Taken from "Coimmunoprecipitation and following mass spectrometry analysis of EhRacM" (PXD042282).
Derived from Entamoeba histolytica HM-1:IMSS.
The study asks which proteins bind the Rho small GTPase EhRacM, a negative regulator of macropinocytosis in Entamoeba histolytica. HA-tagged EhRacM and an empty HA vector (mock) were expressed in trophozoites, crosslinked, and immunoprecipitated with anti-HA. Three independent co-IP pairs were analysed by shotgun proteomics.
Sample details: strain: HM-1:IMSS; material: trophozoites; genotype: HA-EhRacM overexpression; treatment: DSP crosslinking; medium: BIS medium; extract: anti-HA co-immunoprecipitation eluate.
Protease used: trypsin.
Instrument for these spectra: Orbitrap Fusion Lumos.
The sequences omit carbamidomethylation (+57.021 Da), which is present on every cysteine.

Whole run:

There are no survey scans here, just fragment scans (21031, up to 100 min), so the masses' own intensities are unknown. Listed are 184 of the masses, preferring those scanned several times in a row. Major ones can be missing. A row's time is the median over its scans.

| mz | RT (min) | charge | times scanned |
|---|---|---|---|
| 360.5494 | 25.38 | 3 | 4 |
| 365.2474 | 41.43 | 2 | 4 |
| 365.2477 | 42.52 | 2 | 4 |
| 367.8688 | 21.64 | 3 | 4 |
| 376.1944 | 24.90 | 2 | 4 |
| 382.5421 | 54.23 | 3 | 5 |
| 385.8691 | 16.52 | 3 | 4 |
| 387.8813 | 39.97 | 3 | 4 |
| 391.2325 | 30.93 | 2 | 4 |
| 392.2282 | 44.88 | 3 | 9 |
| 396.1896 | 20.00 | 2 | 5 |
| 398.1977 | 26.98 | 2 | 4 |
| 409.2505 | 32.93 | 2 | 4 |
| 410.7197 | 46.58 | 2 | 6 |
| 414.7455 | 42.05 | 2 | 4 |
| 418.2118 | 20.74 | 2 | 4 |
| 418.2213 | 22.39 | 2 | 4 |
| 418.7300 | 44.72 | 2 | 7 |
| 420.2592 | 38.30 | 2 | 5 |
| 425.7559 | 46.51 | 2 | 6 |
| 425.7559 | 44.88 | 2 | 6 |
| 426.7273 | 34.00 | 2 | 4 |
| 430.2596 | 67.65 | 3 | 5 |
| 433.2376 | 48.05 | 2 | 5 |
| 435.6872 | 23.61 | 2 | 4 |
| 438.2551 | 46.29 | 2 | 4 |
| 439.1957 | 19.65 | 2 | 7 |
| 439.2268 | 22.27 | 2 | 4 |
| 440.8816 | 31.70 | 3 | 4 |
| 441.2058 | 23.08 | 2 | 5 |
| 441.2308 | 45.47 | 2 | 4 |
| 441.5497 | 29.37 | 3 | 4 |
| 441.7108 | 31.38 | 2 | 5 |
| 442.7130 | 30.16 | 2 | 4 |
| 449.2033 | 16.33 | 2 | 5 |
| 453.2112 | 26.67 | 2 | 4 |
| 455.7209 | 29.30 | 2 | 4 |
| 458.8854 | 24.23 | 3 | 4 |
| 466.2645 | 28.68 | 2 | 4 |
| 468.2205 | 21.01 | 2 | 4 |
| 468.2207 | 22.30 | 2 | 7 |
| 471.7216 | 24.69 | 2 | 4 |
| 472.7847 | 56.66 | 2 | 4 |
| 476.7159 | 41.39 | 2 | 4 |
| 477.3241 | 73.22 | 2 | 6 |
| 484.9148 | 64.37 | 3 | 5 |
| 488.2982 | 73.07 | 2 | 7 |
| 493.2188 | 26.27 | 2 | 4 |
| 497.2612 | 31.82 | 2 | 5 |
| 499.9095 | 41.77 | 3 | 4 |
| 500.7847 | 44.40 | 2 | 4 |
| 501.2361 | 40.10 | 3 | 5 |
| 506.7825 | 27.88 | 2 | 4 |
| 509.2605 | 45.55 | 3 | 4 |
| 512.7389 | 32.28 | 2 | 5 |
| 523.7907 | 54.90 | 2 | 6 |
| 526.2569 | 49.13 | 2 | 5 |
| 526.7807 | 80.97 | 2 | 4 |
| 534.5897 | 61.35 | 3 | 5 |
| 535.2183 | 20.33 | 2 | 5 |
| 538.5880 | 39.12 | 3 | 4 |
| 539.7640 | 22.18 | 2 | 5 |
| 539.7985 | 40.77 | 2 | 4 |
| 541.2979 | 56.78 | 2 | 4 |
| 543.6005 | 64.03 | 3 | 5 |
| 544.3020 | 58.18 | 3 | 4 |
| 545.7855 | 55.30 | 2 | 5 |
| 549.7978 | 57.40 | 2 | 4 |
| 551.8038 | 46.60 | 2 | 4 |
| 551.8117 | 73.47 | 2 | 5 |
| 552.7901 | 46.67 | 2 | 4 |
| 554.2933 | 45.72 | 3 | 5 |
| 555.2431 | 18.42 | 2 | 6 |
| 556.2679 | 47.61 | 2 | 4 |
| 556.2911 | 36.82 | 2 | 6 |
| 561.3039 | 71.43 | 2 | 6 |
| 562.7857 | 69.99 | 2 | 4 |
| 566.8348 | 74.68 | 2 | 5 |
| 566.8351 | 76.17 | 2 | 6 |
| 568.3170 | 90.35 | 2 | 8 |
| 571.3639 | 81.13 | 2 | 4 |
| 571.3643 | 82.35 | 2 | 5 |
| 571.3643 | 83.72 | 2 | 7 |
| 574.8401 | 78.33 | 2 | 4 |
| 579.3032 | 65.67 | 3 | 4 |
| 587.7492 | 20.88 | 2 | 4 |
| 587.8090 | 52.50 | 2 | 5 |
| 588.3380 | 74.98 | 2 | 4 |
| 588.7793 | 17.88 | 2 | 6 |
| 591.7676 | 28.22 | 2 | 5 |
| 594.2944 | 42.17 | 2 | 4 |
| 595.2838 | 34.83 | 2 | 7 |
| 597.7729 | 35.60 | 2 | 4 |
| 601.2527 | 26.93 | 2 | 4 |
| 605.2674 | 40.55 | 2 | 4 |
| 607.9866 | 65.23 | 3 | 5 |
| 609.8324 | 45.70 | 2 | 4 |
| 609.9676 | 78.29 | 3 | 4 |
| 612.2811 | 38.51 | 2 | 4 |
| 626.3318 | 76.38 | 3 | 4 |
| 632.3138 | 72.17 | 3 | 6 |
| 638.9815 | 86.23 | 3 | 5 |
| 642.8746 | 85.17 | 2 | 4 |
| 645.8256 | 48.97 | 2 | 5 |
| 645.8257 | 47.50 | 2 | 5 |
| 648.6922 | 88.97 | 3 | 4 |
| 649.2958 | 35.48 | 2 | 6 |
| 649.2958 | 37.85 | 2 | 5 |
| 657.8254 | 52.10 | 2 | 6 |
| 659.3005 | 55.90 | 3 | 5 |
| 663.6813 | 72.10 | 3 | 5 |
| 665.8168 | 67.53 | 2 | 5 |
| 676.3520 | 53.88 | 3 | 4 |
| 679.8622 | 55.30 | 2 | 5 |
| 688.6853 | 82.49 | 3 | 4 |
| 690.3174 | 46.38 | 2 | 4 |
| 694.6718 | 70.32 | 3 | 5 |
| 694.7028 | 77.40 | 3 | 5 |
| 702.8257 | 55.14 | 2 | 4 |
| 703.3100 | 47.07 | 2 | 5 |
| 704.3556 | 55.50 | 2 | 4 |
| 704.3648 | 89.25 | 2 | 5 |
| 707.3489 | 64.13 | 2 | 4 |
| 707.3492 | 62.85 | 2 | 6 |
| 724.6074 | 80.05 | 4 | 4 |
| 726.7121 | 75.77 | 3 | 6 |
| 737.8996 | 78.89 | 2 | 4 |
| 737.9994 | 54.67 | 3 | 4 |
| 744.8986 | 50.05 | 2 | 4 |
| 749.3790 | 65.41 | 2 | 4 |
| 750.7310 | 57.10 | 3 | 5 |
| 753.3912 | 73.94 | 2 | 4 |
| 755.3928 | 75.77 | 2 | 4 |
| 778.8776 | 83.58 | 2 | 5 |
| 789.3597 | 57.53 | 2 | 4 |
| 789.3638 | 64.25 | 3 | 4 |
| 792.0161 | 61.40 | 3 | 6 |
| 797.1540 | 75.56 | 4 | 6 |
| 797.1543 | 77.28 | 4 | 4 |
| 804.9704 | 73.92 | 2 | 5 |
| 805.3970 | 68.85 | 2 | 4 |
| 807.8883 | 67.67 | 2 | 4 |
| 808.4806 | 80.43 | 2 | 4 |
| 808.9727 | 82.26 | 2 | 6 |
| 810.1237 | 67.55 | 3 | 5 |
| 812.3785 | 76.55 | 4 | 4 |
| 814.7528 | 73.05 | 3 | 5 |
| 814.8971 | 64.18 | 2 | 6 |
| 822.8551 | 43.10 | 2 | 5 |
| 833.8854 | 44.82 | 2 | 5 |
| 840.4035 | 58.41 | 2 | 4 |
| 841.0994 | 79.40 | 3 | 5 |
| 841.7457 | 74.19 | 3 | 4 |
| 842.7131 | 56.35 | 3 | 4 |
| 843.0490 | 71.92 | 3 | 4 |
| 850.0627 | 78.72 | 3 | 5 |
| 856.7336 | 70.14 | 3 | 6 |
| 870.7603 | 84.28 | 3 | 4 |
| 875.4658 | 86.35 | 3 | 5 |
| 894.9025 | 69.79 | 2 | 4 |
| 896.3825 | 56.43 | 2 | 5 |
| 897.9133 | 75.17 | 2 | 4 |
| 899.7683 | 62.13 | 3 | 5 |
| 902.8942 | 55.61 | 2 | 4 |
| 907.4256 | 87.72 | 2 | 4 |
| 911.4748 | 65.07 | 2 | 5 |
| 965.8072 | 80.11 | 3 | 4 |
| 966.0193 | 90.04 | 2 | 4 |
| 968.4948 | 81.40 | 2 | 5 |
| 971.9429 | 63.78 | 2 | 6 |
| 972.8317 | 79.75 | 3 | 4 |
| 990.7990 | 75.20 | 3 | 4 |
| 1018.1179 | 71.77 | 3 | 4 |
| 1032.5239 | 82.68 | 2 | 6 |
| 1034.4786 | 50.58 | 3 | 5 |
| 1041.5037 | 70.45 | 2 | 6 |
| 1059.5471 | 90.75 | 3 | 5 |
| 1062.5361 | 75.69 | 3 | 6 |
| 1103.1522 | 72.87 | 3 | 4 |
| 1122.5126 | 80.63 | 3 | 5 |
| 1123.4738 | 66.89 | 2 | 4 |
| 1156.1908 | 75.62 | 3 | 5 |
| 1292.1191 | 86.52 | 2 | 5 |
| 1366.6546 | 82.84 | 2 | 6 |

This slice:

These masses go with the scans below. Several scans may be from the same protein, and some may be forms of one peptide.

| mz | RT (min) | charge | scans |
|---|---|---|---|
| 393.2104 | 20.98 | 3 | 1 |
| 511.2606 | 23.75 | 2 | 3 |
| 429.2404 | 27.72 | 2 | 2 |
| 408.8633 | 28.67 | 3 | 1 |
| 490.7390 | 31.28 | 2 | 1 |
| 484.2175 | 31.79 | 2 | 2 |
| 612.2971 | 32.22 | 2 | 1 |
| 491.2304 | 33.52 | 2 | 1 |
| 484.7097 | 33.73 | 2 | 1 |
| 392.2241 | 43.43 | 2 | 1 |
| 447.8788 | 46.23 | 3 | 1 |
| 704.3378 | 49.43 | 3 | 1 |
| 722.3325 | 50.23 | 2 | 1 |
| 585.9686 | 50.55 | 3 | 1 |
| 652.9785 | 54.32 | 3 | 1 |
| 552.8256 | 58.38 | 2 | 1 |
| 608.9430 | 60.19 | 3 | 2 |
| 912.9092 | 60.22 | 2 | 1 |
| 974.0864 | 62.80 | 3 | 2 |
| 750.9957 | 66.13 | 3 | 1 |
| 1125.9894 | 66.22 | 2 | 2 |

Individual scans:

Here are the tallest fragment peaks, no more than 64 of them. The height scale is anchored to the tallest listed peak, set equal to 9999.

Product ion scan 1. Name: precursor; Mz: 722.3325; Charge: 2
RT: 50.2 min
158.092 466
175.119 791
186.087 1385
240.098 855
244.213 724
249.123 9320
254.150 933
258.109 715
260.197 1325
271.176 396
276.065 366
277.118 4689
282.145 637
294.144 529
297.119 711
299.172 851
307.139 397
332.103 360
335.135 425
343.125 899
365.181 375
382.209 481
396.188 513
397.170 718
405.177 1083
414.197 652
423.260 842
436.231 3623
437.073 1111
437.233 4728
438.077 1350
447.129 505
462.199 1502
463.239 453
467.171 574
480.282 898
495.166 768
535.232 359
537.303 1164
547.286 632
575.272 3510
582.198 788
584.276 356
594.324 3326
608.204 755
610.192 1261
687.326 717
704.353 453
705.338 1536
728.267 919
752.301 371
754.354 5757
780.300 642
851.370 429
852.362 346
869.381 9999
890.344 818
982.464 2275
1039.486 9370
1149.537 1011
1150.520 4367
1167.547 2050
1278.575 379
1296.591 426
Leading candidate: FEQGIDCGGGYIK
Posterior probability: 0.99
From: Calreticulin (CRT, P83003)
Identified fragments:
260.197	y2
423.260	y3
480.282	y4
537.303	y5
594.324	y6
754.354	y7
869.381	y8
982.464	y9
1039.486	y10
1167.547	y11
584.276	y11(2+)
1296.591	y12
277.118	b2
405.177	b3
462.199	b4
851.370	y8-H2O
852.362	y8-NH3
1149.537	y11-H2O
1150.520	y11-NH3
1278.575	y12-H2O
249.123	a2
158.092	internal QG-CO
186.087	internal QG
240.098	internal EQ-H2O
258.109	internal EQ
276.065	internal DC
299.172	internal QGI
332.103	internal CGGG
335.135	internal GGGY
414.197	internal QGID

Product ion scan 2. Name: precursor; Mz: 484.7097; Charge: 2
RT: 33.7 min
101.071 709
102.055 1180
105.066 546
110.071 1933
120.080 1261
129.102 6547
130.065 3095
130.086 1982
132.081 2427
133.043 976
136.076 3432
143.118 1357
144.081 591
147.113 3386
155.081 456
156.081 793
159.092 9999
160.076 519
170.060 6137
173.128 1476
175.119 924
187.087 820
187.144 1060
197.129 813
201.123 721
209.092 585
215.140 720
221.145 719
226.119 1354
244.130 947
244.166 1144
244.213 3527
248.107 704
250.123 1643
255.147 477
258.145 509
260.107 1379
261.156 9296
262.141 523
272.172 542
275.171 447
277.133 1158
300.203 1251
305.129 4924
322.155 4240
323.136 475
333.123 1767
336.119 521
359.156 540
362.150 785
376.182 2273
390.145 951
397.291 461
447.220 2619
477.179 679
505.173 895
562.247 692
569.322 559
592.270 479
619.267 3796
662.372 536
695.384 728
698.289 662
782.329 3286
Leading candidate: WYGDAN[Deamidated]NK
Posterior probability: 0.80
Alternative assignments: WYGDANN[Deamidated]K [0.20]
From: Calreticulin (CRT, P83003)
Identified fragments under the best match:
147.113	y1
261.156	y2
376.182	y3
447.220	y4
562.247	y5
619.267	y6
782.329	y7
129.102	y1-H2O
130.086	y1-NH3
244.130	y2-NH3
359.156	y3-NH3
322.155	a2
336.119	internal YGD
136.076	Imm-Y
159.092	Imm-W

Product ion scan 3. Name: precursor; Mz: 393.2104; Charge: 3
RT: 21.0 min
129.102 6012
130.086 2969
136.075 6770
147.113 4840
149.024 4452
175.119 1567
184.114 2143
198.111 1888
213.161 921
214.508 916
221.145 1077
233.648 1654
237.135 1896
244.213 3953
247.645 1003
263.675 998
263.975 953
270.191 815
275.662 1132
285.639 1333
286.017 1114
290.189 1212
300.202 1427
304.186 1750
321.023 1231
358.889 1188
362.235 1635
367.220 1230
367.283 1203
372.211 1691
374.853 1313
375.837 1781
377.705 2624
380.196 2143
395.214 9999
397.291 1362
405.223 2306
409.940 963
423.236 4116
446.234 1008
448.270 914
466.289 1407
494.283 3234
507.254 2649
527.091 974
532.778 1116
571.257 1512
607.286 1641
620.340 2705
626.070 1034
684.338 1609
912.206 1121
Leading candidate: RTHVIM[Oxidation]NYK
Posterior probability: 0.99
From: Calreticulin (CRT, P83003)
Identified fragments:
147.113	y1
571.257	y4
684.338	y5
395.214	b3
198.111	b3(2+)
494.283	b4
247.645	b4(2+)
304.186	b5(2+)
377.705	b6(2+)
129.102	y1-H2O
130.086	y1-NH3
620.340	y5-CH4SO
507.254	b8-H2O(2+)
367.220	a3
466.289	a4
136.075	Imm-Y

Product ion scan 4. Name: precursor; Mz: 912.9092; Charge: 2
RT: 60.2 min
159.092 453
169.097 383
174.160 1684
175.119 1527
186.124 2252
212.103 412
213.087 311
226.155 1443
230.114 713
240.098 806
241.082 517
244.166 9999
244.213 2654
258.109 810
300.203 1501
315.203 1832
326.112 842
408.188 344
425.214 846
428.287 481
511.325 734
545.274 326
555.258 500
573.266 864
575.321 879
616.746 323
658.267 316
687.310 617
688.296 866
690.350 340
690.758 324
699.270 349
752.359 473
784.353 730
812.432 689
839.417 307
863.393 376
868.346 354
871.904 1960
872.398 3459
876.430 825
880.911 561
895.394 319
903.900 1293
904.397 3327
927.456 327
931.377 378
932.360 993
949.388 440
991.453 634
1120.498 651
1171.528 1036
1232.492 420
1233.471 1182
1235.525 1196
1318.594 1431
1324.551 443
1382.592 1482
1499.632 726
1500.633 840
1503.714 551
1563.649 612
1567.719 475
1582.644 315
Leading candidate: QEGKFDEDWDM[Oxidation]LAPK
Posterior probability: 0.99
From: Calreticulin (CRT, P83003)
Identified fragments:
244.166	y2
315.203	y3
428.287	y4
575.321	y5
690.350	y6
876.430	y7
991.453	y8
1120.498	y9
1235.525	y10
1382.592	y11
1567.719	y13
784.353	y13(2+)
258.109	b2
949.388	b8
699.270	b11(2+)
226.155	y2-H2O
511.325	y5-CH4SO
812.432	y7-CH4SO
927.456	y8-CH4SO
1171.528	y10-CH4SO
1318.594	y11-CH4SO
1503.714	y13-CH4SO
752.359	y13-CH4SO(2+)
240.098	b2-H2O
241.082	b2-NH3
425.214	b4-H2O
573.266	b5-NH3
687.310	b6-H2O
688.296	b6-NH3
931.377	b8-H2O
932.360	b8-NH3
1232.492	b10-H2O
1233.471	b10-NH3
616.746	b10-H2O(2+)
690.758	b11-NH3(2+)
1563.649	b13-H2O
230.114	a2
880.911	p-CH4SO(2+)
903.900	p-H2O(2+)
904.397	p-NH3(2+)
169.097	internal AP
186.124	internal GK
159.092	Imm-W

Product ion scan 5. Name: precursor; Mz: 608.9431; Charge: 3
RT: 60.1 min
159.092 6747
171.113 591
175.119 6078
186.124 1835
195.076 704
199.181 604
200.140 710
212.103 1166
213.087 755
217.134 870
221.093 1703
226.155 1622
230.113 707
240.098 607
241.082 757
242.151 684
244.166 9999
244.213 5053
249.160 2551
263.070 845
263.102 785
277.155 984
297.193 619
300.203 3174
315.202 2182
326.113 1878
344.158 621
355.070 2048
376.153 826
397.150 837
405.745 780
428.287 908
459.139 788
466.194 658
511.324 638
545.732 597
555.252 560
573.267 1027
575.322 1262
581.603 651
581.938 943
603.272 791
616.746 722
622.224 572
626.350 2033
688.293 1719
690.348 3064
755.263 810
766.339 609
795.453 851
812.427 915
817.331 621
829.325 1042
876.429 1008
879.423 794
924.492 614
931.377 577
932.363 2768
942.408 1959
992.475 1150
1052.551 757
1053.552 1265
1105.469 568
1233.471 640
Same neutral mass as scan 4, in a different charge state and at about the same time. Recurring here: that scan's y2, y3, y4, y5, y6 and y7.
Leading candidate: QEGKFDEDWDM[Oxidation]LAPK
Posterior probability: 0.90
From: Calreticulin (CRT, P83003)
Identified fragments:
244.166	y2
315.202	y3
428.287	y4
575.322	y5
690.348	y6
876.429	y7
226.155	y2-H2O
297.193	y3-H2O
511.324	y5-CH4SO
626.350	y6-CH4SO
812.427	y7-CH4SO
240.098	b2-H2O
241.082	b2-NH3
573.267	b5-NH3
688.293	b6-NH3
344.158	b6-H2O(2+)
817.331	b7-NH3
931.377	b8-H2O
932.363	b8-NH3
466.194	b8-H2O(2+)
1233.471	b10-NH3
616.746	b10-H2O(2+)
230.113	a2
603.272	p-NH3(3+)
186.124	internal GK
263.070	internal DM[Oxidation]
263.102	internal FD
376.153	internal DM[Oxidation]L
159.092	Imm-W

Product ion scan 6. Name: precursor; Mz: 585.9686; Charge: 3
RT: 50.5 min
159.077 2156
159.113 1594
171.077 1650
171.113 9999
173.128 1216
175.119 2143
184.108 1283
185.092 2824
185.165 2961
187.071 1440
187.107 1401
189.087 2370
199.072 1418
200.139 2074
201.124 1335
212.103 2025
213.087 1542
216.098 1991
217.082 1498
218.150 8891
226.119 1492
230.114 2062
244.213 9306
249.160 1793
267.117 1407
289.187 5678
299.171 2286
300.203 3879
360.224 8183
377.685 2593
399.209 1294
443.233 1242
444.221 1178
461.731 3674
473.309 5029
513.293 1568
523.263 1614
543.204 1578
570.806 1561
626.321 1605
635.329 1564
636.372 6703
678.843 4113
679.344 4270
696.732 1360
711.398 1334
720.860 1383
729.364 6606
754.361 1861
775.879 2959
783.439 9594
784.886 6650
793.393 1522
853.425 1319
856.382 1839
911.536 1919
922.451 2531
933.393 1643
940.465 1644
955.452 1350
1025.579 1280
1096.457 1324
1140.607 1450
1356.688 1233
Leading candidate: GLQTSEDNKFYIAAAK
Posterior probability: 0.99
From: Calreticulin (CRT, P83003)
Identified fragments:
218.150	y2
289.187	y3
360.224	y4
473.309	y5
636.372	y6
783.439	y7
911.536	y8
1025.579	y9
513.293	y9(2+)
1140.607	y10
570.806	y10(2+)
635.329	y11(2+)
1356.688	y12
678.843	y12(2+)
729.364	y13(2+)
793.393	y14(2+)
171.113	b2
299.171	b3
200.139	y2-H2O
201.124	y2-NH3
626.321	y11-H2O(2+)
720.860	y13-NH3(2+)
784.886	y14-NH3(2+)
955.452	b9-H2O
171.077	internal TS-H2O
189.087	internal TS
199.072	internal SE-H2O
212.103	internal QT-H2O
217.082	internal SE
230.114	internal QT
679.344	y12(2+)+i

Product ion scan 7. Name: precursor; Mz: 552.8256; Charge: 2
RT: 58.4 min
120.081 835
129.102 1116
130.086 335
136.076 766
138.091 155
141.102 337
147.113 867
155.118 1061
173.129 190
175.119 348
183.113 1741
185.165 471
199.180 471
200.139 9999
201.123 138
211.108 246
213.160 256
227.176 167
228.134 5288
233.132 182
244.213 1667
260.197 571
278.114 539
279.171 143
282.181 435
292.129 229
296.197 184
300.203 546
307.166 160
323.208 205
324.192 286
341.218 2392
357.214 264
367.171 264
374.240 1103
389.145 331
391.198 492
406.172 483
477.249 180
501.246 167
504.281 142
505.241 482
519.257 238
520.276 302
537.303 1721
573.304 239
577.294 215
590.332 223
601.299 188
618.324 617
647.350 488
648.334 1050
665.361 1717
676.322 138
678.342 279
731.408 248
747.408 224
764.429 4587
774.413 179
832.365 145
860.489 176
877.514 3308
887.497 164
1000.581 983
Leading candidate: NLIVQYNLK
Posterior probability: 0.99
From: Calreticulin (CRT, P83003)
Identified fragments:
147.113	y1
260.197	y2
374.240	y3
537.303	y4
665.361	y5
764.429	y6
877.514	y7
228.134	b2
341.218	b3
731.408	b6
129.102	y1-H2O
130.086	y1-NH3
357.214	y3-NH3
520.276	y4-NH3
648.334	y5-NH3
747.408	y6-NH3
860.489	y7-NH3
211.108	b2-NH3
323.208	b3-H2O
324.192	b3-NH3
200.139	a2
185.165	internal IV-CO
199.180	internal LI-CO
213.160	internal IV
227.176	internal LI
278.114	internal YN
292.129	internal QY
391.198	internal VQY
406.172	internal QYN
504.281	internal IVQY
505.241	internal VQYN
519.257	internal QYNL
136.076	Imm-Y

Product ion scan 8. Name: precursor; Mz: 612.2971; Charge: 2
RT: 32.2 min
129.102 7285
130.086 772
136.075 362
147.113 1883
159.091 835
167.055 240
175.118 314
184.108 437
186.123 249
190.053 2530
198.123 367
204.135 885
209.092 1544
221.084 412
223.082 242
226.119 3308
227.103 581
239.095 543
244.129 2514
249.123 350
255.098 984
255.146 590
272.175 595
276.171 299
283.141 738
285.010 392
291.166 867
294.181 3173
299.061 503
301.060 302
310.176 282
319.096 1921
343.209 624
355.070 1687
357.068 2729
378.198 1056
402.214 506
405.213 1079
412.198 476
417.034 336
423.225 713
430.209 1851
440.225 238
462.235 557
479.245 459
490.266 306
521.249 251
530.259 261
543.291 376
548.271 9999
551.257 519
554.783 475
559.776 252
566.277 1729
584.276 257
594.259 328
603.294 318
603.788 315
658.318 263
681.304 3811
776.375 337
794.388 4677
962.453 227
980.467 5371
Leading candidate: DKWIDSTSSGK
Posterior probability: 0.99
From: Calreticulin (CRT, P83003)
Identified fragments:
147.113	y1
204.135	y2
291.166	y3
378.198	y4
479.245	y5
566.277	y6
681.304	y7
794.388	y8
980.467	y9
554.783	y10(2+)
244.129	b2
430.209	b3
543.291	b4
658.318	b5
129.102	y1-H2O
130.086	y1-NH3
186.123	y2-H2O
548.271	y6-H2O
776.375	y8-H2O
962.453	y9-H2O
226.119	b2-H2O
227.103	b2-NH3
412.198	b3-H2O
402.214	a3
603.294	p-H2O(2+)
603.788	p-NH3(2+)
159.091	Imm-W

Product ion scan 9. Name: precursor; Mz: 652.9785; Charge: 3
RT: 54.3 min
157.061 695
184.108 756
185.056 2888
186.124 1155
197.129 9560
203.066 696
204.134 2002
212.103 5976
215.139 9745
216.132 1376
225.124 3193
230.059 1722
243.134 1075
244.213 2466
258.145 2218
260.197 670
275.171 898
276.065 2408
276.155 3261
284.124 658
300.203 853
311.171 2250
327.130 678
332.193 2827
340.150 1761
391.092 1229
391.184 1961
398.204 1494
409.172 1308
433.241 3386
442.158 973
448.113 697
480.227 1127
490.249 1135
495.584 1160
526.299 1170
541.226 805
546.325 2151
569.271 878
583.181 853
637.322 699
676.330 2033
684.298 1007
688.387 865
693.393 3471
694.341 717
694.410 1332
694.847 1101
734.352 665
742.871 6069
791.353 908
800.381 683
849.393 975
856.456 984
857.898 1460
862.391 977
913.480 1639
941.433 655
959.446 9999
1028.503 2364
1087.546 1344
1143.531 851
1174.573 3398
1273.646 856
Leading candidate: EIDDPNVSKPADWVDEK
Posterior probability: 0.99
From: Calreticulin (CRT, P83003)
Identified fragments:
276.155	y2
391.184	y3
490.249	y4
676.330	y5
791.353	y6
862.391	y7
959.446	y8
480.227	y8(2+)
1087.546	y9
1174.573	y10
1273.646	y11
637.322	y11(2+)
694.341	y12(2+)
742.871	y13(2+)
800.381	y14(2+)
857.898	y15(2+)
243.134	b2
734.352	b13(2+)
258.145	y2-H2O
941.433	y8-H2O
849.393	y15-NH3(2+)
225.124	b2-H2O
340.150	b3-H2O
215.139	a2
184.108	internal PN-CO
212.103	internal PN
216.132	internal SK
284.124	internal PAD
311.171	internal PNV
327.130	internal DPN
398.204	internal PNVS
442.158	internal DDPN
526.299	internal PNVSK
569.271	internal PADWV
684.298	internal PADWVD
694.847	y12(2+)+i
Likely interfering peptide: CDDGYFLTGAGK (2+), giving y2 204.134, y3 275.171, b2 276.065, y4 332.193, b3 391.092, y5 433.241, b4 448.113, y6 546.325, y7 693.393, y8 856.456, y9 913.480, y10 1028.503, y11 1143.531

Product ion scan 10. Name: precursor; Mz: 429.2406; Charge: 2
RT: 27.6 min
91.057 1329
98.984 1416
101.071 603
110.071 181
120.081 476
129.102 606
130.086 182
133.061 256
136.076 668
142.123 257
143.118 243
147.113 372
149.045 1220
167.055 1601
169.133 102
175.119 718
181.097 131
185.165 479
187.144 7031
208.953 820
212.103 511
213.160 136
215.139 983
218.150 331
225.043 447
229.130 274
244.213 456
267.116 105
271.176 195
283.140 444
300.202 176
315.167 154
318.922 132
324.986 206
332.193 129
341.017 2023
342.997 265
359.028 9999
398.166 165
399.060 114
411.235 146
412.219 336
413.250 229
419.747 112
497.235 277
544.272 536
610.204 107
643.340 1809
Leading candidate: TIVDPNAK
Posterior probability: 0.99
From: Calreticulin (CRT, P83003)
Identified fragments:
147.113	y1
218.150	y2
332.193	y3
544.272	y5
643.340	y6
215.139	b2
129.102	y1-H2O
130.086	y1-NH3
315.167	y3-NH3
411.235	y4-H2O
412.219	y4-NH3
187.144	a2
283.140	internal PNA
398.166	internal DPNA

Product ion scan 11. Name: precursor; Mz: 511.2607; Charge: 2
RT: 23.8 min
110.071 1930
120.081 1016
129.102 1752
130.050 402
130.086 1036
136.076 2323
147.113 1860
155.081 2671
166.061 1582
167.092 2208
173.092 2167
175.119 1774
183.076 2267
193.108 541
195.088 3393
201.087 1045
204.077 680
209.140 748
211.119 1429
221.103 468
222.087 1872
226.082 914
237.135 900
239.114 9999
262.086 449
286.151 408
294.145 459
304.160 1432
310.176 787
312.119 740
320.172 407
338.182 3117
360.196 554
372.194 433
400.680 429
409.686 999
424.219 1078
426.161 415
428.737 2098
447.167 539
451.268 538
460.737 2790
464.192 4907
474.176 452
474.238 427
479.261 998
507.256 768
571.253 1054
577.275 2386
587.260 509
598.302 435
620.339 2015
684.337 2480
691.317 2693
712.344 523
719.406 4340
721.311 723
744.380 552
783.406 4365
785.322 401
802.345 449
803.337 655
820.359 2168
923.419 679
Compared with scan 3, the neutral mass is about 156.10 Da lighter. Recurring here: scan 3's y1, y4 and y5. Moved by the same mass: scan 3's b3 to 239.114 (b2 here), b4 to 338.182 (b3 here).
Leading candidate: THVIM[Oxidation]NYK
Posterior probability: 0.99
From: Calreticulin (CRT, P83003)
Identified fragments:
147.113	y1
310.176	y2
424.219	y3
571.253	y4
684.337	y5
783.406	y6
460.737	y7(2+)
239.114	b2
338.182	b3
451.268	b4
598.302	b5
712.344	b6
129.102	y1-H2O
130.086	y1-NH3
507.256	y4-CH4SO
620.339	y5-CH4SO
719.406	y6-CH4SO
428.737	y7-CH4SO(2+)
221.103	b2-H2O
320.172	b3-H2O
211.119	a2
479.261	p-CH4SO(2+)
360.196	internal VIM[Oxidation]
474.238	internal VIM[Oxidation]N
110.071	Imm-H
136.076	Imm-Y

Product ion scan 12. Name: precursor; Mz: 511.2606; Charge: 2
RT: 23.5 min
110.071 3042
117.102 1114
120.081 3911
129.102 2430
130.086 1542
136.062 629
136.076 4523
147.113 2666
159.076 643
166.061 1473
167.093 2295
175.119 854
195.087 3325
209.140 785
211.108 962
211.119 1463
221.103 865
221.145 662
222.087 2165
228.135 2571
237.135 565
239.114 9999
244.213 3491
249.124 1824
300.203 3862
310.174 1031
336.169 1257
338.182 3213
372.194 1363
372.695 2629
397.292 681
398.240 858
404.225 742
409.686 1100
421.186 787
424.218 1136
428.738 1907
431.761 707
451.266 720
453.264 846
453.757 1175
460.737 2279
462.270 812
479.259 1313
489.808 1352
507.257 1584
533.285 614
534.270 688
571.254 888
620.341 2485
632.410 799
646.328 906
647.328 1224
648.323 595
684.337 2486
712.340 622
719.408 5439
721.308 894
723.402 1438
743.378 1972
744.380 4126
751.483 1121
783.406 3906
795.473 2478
The same precursor as scan 11 and at about the same time. Shared peaks include scan 11's b6, y1, y2, y3, y4, y5, y6 and y7(2+).
Leading candidate: THVIM[Oxidation]NYK
Posterior probability: 0.99
From: Calreticulin (CRT, P83003)
Identified fragments:
147.113	y1
310.174	y2
424.218	y3
571.254	y4
684.337	y5
783.406	y6
460.737	y7(2+)
239.114	b2
338.182	b3
451.266	b4
712.340	b6
129.102	y1-H2O
130.086	y1-NH3
507.257	y4-CH4SO
620.341	y5-CH4SO
719.408	y6-CH4SO
428.738	y7-CH4SO(2+)
221.103	b2-H2O
211.119	a2
479.259	p-CH4SO(2+)
110.071	Imm-H
136.076	Imm-Y

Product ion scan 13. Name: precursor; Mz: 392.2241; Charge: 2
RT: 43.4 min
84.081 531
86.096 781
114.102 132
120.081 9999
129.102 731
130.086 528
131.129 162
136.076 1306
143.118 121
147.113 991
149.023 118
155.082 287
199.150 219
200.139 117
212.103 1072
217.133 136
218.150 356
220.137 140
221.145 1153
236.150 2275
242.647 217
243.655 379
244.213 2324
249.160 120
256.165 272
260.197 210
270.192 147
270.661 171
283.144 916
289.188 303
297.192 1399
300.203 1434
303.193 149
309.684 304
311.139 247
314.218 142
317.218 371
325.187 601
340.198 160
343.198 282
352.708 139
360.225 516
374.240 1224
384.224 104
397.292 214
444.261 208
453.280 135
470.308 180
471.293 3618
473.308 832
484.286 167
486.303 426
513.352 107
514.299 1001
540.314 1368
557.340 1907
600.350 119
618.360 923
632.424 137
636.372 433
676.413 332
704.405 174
Relative to scan 6, the neutral mass is about 972.45 Da lighter. Recurring here: that scan's y2, y3, y4, y5 and y6.
Leading candidate: FYIAAAK
Posterior probability: 0.99
From: Calreticulin (CRT, P83003)
Identified fragments:
147.113	y1
218.150	y2
289.188	y3
360.225	y4
473.308	y5
636.372	y6
311.139	b2
129.102	y1-H2O
130.086	y1-NH3
200.139	y2-H2O
343.198	y4-NH3
283.144	a2
256.165	internal IAA
84.081	Imm-K-NH3
86.096	Imm-L/I
120.081	Imm-F
136.076	Imm-Y

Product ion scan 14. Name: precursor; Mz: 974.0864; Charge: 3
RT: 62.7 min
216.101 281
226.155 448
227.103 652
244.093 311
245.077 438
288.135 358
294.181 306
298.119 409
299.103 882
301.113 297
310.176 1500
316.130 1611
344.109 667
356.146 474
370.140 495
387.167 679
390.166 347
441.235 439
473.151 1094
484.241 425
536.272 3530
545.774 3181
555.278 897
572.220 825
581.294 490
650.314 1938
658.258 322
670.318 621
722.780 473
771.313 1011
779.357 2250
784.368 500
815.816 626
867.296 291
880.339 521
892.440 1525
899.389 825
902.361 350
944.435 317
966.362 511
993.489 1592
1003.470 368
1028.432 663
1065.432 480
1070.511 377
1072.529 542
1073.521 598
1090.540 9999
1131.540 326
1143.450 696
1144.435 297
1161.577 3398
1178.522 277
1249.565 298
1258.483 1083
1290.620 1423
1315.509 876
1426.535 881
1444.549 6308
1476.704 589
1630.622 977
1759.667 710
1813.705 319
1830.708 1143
Leading candidate: KPEEWNDEDDGEWEAPTIENPEYK
Posterior probability: 0.99
From: Calreticulin (CRT, P83003)
Identified fragments:
310.176	y2
536.272	y4
650.314	y5
779.357	y6
892.440	y7
993.489	y8
1090.540	y9
545.774	y9(2+)
1161.577	y10
581.294	y10(2+)
1290.620	y11
1476.704	y12
226.155	b2
484.241	b4
670.318	b5
784.368	b6
899.389	b7
1028.432	b8
1143.450	b9
1258.483	b10
1315.509	b11
658.258	b11(2+)
1444.549	b12
722.780	b12(2+)
1630.622	b13
815.816	b13(2+)
1759.667	b14
880.339	b14(2+)
1830.708	b15
1072.529	y9-H2O
1073.521	y9-NH3
1426.535	b12-H2O
227.103	internal PE
244.093	internal EN
245.077	internal DE
288.135	internal EW-CO
298.119	internal EW-H2O
316.130	internal EW
356.146	internal PEE
387.167	internal WEA
390.166	internal PEY
441.235	internal PTIE
555.278	internal PTIEN

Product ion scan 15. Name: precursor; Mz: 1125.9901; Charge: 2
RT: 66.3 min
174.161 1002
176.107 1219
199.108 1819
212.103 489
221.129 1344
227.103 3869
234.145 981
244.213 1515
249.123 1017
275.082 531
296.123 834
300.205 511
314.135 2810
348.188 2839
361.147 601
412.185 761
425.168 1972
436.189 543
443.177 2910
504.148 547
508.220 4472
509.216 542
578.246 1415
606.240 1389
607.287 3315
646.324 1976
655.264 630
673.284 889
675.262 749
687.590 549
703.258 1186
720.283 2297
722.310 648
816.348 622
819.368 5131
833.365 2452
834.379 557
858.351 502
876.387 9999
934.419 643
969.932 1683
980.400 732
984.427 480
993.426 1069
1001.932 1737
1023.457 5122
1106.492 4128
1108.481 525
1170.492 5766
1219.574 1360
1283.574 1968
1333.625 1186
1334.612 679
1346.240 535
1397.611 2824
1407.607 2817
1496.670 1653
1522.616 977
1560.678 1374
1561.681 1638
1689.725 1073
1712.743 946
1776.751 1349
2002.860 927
Leading candidate: FTPESEYNIM[Oxidation]FGPDVCGGSK
Posterior probability: 0.99
From: Calreticulin (CRT, P83003)
Identified fragments:
234.145	y2
348.188	y4
508.220	y5
607.287	y6
722.310	y7
819.368	y8
876.387	y9
1023.457	y10
1170.492	y11
1283.574	y12
1397.611	y13
1560.678	y14
1689.725	y15
1776.751	y16
2002.860	y18
1001.932	y18(2+)
249.123	b2
1106.492	y11-CH4SO
1219.574	y12-CH4SO
1333.625	y13-CH4SO
969.932	y18-CH4SO(2+)
673.284	b6-H2O
221.129	a2
199.108	internal TP
227.103	internal PE
275.082	internal CGG
296.123	internal PES-H2O
314.135	internal PES
443.177	internal PESE
606.240	internal PESEY
720.283	internal PESEYN
1561.681	y14+i

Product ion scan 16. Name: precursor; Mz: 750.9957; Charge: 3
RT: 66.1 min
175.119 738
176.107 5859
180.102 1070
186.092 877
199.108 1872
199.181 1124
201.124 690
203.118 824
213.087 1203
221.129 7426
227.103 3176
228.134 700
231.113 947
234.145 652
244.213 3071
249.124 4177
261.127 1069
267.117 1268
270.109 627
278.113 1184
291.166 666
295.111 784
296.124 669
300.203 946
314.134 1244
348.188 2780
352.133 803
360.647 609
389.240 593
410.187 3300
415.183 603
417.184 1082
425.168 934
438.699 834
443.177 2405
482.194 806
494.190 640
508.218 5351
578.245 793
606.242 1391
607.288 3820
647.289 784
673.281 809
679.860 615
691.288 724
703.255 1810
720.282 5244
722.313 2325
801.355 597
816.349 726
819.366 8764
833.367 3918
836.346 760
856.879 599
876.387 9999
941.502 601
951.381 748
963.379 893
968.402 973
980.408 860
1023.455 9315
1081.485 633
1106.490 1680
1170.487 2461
Same neutral mass as scan 15, at another charge and at about the same time. The peaks in common include that scan's y4, y5, y6, y7, y8, y9, y10 and y11.
Leading candidate: FTPESEYNIM[Oxidation]FGPDVCGGSK
Posterior probability: 0.99
From: Calreticulin (CRT, P83003)
Identified fragments:
234.145	y2
291.166	y3
348.188	y4
508.218	y5
607.288	y6
722.313	y7
819.366	y8
410.187	y8(2+)
876.387	y9
438.699	y9(2+)
1023.455	y10
1170.487	y11
249.124	b2
691.288	b6
968.402	b8
1081.485	b9
801.355	y8-H2O
1106.490	y11-CH4SO
231.113	b2-H2O
673.281	b6-H2O
836.346	b7-H2O
951.381	b8-NH3
221.129	a2
199.108	internal TP
213.087	internal PD
227.103	internal PE
228.134	internal NI
261.127	internal IM[Oxidation]
267.117	internal M[Oxidation]F-CO
270.109	internal GPD
278.113	internal YN
295.111	internal M[Oxidation]F
296.124	internal PES-H2O
314.134	internal PES
352.133	internal M[Oxidation]FG
415.183	internal TPES
443.177	internal PESE
494.190	internal SEYN
606.242	internal PESEY
720.282	internal PESEYN

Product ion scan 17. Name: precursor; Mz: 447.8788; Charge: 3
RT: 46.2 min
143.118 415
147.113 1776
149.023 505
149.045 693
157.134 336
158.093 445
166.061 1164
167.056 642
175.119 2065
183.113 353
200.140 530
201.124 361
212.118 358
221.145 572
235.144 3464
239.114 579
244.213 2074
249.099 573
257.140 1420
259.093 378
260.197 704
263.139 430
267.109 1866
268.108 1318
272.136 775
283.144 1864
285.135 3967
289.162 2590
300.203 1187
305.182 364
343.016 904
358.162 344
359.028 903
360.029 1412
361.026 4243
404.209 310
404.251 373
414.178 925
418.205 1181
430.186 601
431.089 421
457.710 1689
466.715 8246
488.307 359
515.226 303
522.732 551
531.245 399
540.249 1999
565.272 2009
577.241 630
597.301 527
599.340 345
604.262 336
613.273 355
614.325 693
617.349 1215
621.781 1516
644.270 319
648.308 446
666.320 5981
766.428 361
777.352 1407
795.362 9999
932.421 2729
Leading candidate: VYFHETFENR
Posterior probability: 0.99
From: Calreticulin (CRT, P83003)
Identified fragments:
175.119	y1
289.162	y2
418.205	y3
565.272	y4
666.320	y5
795.362	y6
932.421	y7
466.715	y7(2+)
540.249	y8(2+)
621.781	y9(2+)
263.139	b2
777.352	b6
158.093	y1-NH3
272.136	y2-NH3
648.308	y5-H2O
457.710	y7-H2O(2+)
531.245	y8-H2O(2+)
613.273	y9-NH3(2+)
235.144	a2
239.114	internal HE-CO
249.099	internal HE-H2O
257.140	internal FH-CO
267.109	internal HE
285.135	internal FH
414.178	internal FHE
515.226	internal FHET
577.241	internal YFHE

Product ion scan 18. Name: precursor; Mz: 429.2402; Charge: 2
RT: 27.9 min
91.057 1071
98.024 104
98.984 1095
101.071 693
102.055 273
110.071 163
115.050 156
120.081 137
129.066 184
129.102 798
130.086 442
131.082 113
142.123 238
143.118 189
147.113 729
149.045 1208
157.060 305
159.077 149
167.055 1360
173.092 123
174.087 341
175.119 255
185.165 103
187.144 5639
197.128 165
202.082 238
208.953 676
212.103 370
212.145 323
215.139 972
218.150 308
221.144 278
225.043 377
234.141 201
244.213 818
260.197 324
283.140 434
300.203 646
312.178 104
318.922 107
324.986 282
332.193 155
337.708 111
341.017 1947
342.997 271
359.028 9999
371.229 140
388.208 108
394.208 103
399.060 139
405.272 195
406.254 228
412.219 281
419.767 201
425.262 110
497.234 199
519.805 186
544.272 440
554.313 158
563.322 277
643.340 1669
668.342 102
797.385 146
Same precursor as scan 10 and at about the same time. Shared peaks include that scan's b2, y1, y2, y3, y5 and y6.
Leading candidate: TIVDPNAK
Posterior probability: 0.99
From: Calreticulin (CRT, P83003)
Identified fragments:
147.113	y1
218.150	y2
332.193	y3
544.272	y5
643.340	y6
215.139	b2
129.102	y1-H2O
130.086	y1-NH3
412.219	y4-NH3
197.128	b2-H2O
187.144	a2
283.140	internal PNA

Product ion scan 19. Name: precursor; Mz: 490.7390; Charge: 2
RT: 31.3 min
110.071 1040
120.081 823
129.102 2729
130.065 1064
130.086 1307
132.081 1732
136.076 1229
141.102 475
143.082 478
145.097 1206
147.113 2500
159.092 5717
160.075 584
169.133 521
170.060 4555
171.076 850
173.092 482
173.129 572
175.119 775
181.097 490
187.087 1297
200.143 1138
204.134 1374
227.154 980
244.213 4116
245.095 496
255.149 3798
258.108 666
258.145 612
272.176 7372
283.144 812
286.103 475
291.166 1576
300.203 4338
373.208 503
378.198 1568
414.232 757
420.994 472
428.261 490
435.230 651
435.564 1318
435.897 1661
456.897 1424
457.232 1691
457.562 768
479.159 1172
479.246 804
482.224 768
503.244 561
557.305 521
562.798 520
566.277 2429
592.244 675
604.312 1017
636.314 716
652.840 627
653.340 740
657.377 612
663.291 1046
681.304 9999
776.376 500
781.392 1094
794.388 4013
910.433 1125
Against scan 8, this peptide measures about 243.12 Da lighter. Shared peaks include that scan's y1, y2, y3, y4, y5, y6, y7 and y8.
Leading candidate: WIDSTSSGK
Posterior probability: 0.99
From: Calreticulin (CRT, P83003)
Identified fragments:
147.113	y1
204.134	y2
291.166	y3
378.198	y4
479.246	y5
566.277	y6
681.304	y7
794.388	y8
129.102	y1-H2O
130.086	y1-NH3
663.291	y7-H2O
776.376	y8-H2O
272.176	a2
482.224	p-NH3(2+)
159.092	Imm-W

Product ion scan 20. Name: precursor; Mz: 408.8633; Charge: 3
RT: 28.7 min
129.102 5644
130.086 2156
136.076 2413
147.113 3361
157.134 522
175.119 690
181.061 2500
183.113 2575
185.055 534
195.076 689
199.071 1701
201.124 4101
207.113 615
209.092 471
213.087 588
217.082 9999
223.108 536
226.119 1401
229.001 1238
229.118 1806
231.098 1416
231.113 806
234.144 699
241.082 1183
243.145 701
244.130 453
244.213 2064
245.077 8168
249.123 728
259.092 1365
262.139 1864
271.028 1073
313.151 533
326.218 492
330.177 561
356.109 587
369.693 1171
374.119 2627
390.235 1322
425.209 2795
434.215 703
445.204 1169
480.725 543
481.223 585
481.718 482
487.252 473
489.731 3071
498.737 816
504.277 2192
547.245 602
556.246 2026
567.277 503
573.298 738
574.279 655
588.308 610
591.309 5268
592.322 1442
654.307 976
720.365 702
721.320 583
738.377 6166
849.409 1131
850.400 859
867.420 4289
Leading candidate: LDEEFSNKDK
Posterior probability: 0.99
From: Calreticulin (CRT, P83003)
Identified fragments:
147.113	y1
262.139	y2
390.235	y3
504.277	y4
591.309	y5
738.377	y6
369.693	y6(2+)
867.420	y7
434.215	y7(2+)
498.737	y8(2+)
556.246	y9(2+)
229.118	b2
129.102	y1-H2O
130.086	y1-NH3
244.130	y2-H2O
487.252	y4-NH3
573.298	y5-H2O
574.279	y5-NH3
720.365	y6-H2O
849.409	y7-H2O
850.400	y7-NH3
425.209	y7-H2O(2+)
489.731	y8-H2O(2+)
547.245	y9-H2O(2+)
201.124	a2
217.082	internal DE-CO
231.098	internal EE-CO
241.082	internal EE-H2O
243.145	internal NK
245.077	internal DE
259.092	internal EE
330.177	internal SNK
356.109	internal DEE-H2O
374.119	internal DEE
445.204	internal SNKD

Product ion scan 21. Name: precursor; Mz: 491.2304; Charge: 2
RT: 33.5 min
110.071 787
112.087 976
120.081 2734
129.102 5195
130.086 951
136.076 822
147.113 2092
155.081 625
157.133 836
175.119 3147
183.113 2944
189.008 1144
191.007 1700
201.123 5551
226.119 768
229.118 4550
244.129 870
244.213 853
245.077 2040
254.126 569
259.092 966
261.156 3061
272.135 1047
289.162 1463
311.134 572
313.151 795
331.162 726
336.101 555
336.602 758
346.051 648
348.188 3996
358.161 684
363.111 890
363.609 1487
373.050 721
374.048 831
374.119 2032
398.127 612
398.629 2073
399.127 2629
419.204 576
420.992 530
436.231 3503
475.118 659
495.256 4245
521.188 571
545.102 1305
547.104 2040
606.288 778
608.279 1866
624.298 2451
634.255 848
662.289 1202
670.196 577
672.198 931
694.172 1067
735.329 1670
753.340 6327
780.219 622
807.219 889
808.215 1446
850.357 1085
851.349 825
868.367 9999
Against scan 20, this peptide measures about 243.12 Da lighter. The peaks in common include scan 20's b2 and y1. Shifted by that mass: that scan's y4 to 261.156 (y2 here), y5 to 348.188 (y3 here), y6 to 495.256 (y4 here), y7 to 624.298 (y5 here).
Leading candidate: LDEEFSNK
Posterior probability: 0.99
From: Calreticulin (CRT, P83003)
Identified fragments:
147.113	y1
261.156	y2
348.188	y3
495.256	y4
624.298	y5
753.340	y6
868.367	y7
229.118	b2
358.161	b3
129.102	y1-H2O
130.086	y1-NH3
244.129	y2-NH3
331.162	y3-NH3
606.288	y5-H2O
735.329	y6-H2O
850.357	y7-H2O
851.349	y7-NH3
201.123	a2
245.077	internal DE
259.092	internal EE
374.119	internal DEE
521.188	internal DEEF
120.081	Imm-F

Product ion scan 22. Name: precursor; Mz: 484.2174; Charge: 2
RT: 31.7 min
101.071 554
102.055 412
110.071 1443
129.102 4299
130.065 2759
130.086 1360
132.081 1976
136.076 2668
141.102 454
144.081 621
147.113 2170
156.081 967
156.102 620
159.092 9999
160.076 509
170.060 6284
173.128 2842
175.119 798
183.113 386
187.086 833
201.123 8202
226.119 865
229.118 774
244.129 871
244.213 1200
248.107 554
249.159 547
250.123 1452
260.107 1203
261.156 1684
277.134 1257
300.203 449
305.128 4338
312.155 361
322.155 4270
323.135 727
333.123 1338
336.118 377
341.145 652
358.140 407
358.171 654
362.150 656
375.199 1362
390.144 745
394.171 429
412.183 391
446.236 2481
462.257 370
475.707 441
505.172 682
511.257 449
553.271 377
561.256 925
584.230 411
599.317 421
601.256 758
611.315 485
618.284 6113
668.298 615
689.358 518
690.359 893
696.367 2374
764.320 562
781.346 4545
Leading candidate: WYGDANNK
Posterior probability: 0.99
From: Calreticulin (CRT, P83003)
Identified fragments:
147.113	y1
261.156	y2
375.199	y3
446.236	y4
618.284	y6
781.346	y7
129.102	y1-H2O
130.086	y1-NH3
244.129	y2-NH3
358.171	y3-NH3
601.256	y6-NH3
764.320	y7-NH3
322.155	a2
475.707	p-NH3(2+)
336.118	internal YGD
136.076	Imm-Y
159.092	Imm-W

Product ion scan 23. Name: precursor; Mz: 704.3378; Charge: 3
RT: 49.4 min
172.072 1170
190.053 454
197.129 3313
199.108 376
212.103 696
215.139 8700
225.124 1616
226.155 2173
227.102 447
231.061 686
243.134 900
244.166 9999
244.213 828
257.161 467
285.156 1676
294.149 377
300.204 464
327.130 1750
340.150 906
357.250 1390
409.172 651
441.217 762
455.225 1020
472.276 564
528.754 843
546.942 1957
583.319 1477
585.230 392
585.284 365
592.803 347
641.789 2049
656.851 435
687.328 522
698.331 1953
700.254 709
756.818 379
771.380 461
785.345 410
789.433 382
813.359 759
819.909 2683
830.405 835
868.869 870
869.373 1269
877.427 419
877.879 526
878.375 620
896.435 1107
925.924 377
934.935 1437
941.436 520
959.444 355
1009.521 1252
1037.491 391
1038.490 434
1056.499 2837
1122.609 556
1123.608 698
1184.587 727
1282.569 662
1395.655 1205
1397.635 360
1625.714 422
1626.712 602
Leading candidate: EIDDPNDKKPEGWDDIPK
Posterior probability: 0.99
From: Calreticulin (CRT, P83003)
Identified fragments:
244.166	y2
357.250	y3
472.276	y4
830.405	y7
959.444	y8
1056.499	y9
528.754	y9(2+)
1184.587	y10
592.803	y10(2+)
656.851	y11(2+)
771.380	y13(2+)
819.909	y14(2+)
877.427	y15(2+)
585.284	y15(3+)
934.935	y16(2+)
243.134	b2
877.879	b15(2+)
226.155	y2-H2O
941.436	y8-H2O
225.124	b2-H2O
340.150	b3-H2O
1037.491	b9-H2O
868.869	b15-H2O(2+)
869.373	b15-NH3(2+)
215.139	a2
698.331	p-H2O(3+)
199.108	internal PE-CO
212.103	internal PN
227.102	internal PE
231.061	internal DD
327.130	internal DPN
455.225	internal PNDK
583.319	internal PNDKK
585.230	internal PEGWD
700.254	internal PEGWDD
878.375	b15(2+)+i
1038.490	b9-H2O+i

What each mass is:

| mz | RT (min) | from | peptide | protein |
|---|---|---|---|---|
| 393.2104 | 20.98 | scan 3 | RTHVIM[Oxidation]NYK | CRT |
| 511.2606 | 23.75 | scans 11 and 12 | THVIM[Oxidation]NYK | CRT |
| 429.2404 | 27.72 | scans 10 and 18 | TIVDPNAK | CRT |
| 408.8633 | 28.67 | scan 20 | LDEEFSNKDK | CRT |
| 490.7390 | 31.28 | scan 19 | WIDSTSSGK | CRT |
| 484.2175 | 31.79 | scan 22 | WYGDANNK | CRT |
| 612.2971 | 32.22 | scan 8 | DKWIDSTSSGK | CRT |
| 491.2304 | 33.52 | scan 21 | LDEEFSNK | CRT |
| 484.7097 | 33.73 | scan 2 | WYGDAN[Deamidated]NK (site uncertain) | CRT |
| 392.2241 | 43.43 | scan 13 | FYIAAAK | CRT |
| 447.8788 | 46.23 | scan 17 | VYFHETFENR | CRT |
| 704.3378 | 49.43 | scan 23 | EIDDPNDKKPEGWDDIPK | CRT |
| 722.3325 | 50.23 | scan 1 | FEQGIDCGGGYIK | CRT |
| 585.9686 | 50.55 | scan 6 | GLQTSEDNKFYIAAAK | CRT |
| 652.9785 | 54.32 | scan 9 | EIDDPNVSKPADWVDEK | CRT |
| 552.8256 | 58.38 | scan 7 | NLIVQYNLK | CRT |
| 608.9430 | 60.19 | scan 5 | QEGKFDEDWDM[Oxidation]LAPK | CRT |
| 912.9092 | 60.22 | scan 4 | QEGKFDEDWDM[Oxidation]LAPK | CRT |
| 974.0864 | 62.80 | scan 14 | KPEEWNDEDDGEWEAPTIENPEYK | CRT |
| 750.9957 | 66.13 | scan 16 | FTPESEYNIM[Oxidation]FGPDVCGGSK | CRT |
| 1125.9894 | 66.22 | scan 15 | FTPESEYNIM[Oxidation]FGPDVCGGSK | CRT |

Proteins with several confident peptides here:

- Scans 1, 2, 3, 4, 5, 6, 7, 8, 9, 10, 11, 12, 13, 14, 15, 16, 17, 18, 19, 20, 21, 22 and 23: 18 peptides of Calreticulin (CRT, P83003). These scans cover residues 15-35, 47-102, 115-143 and 184-265 of its 389 residues.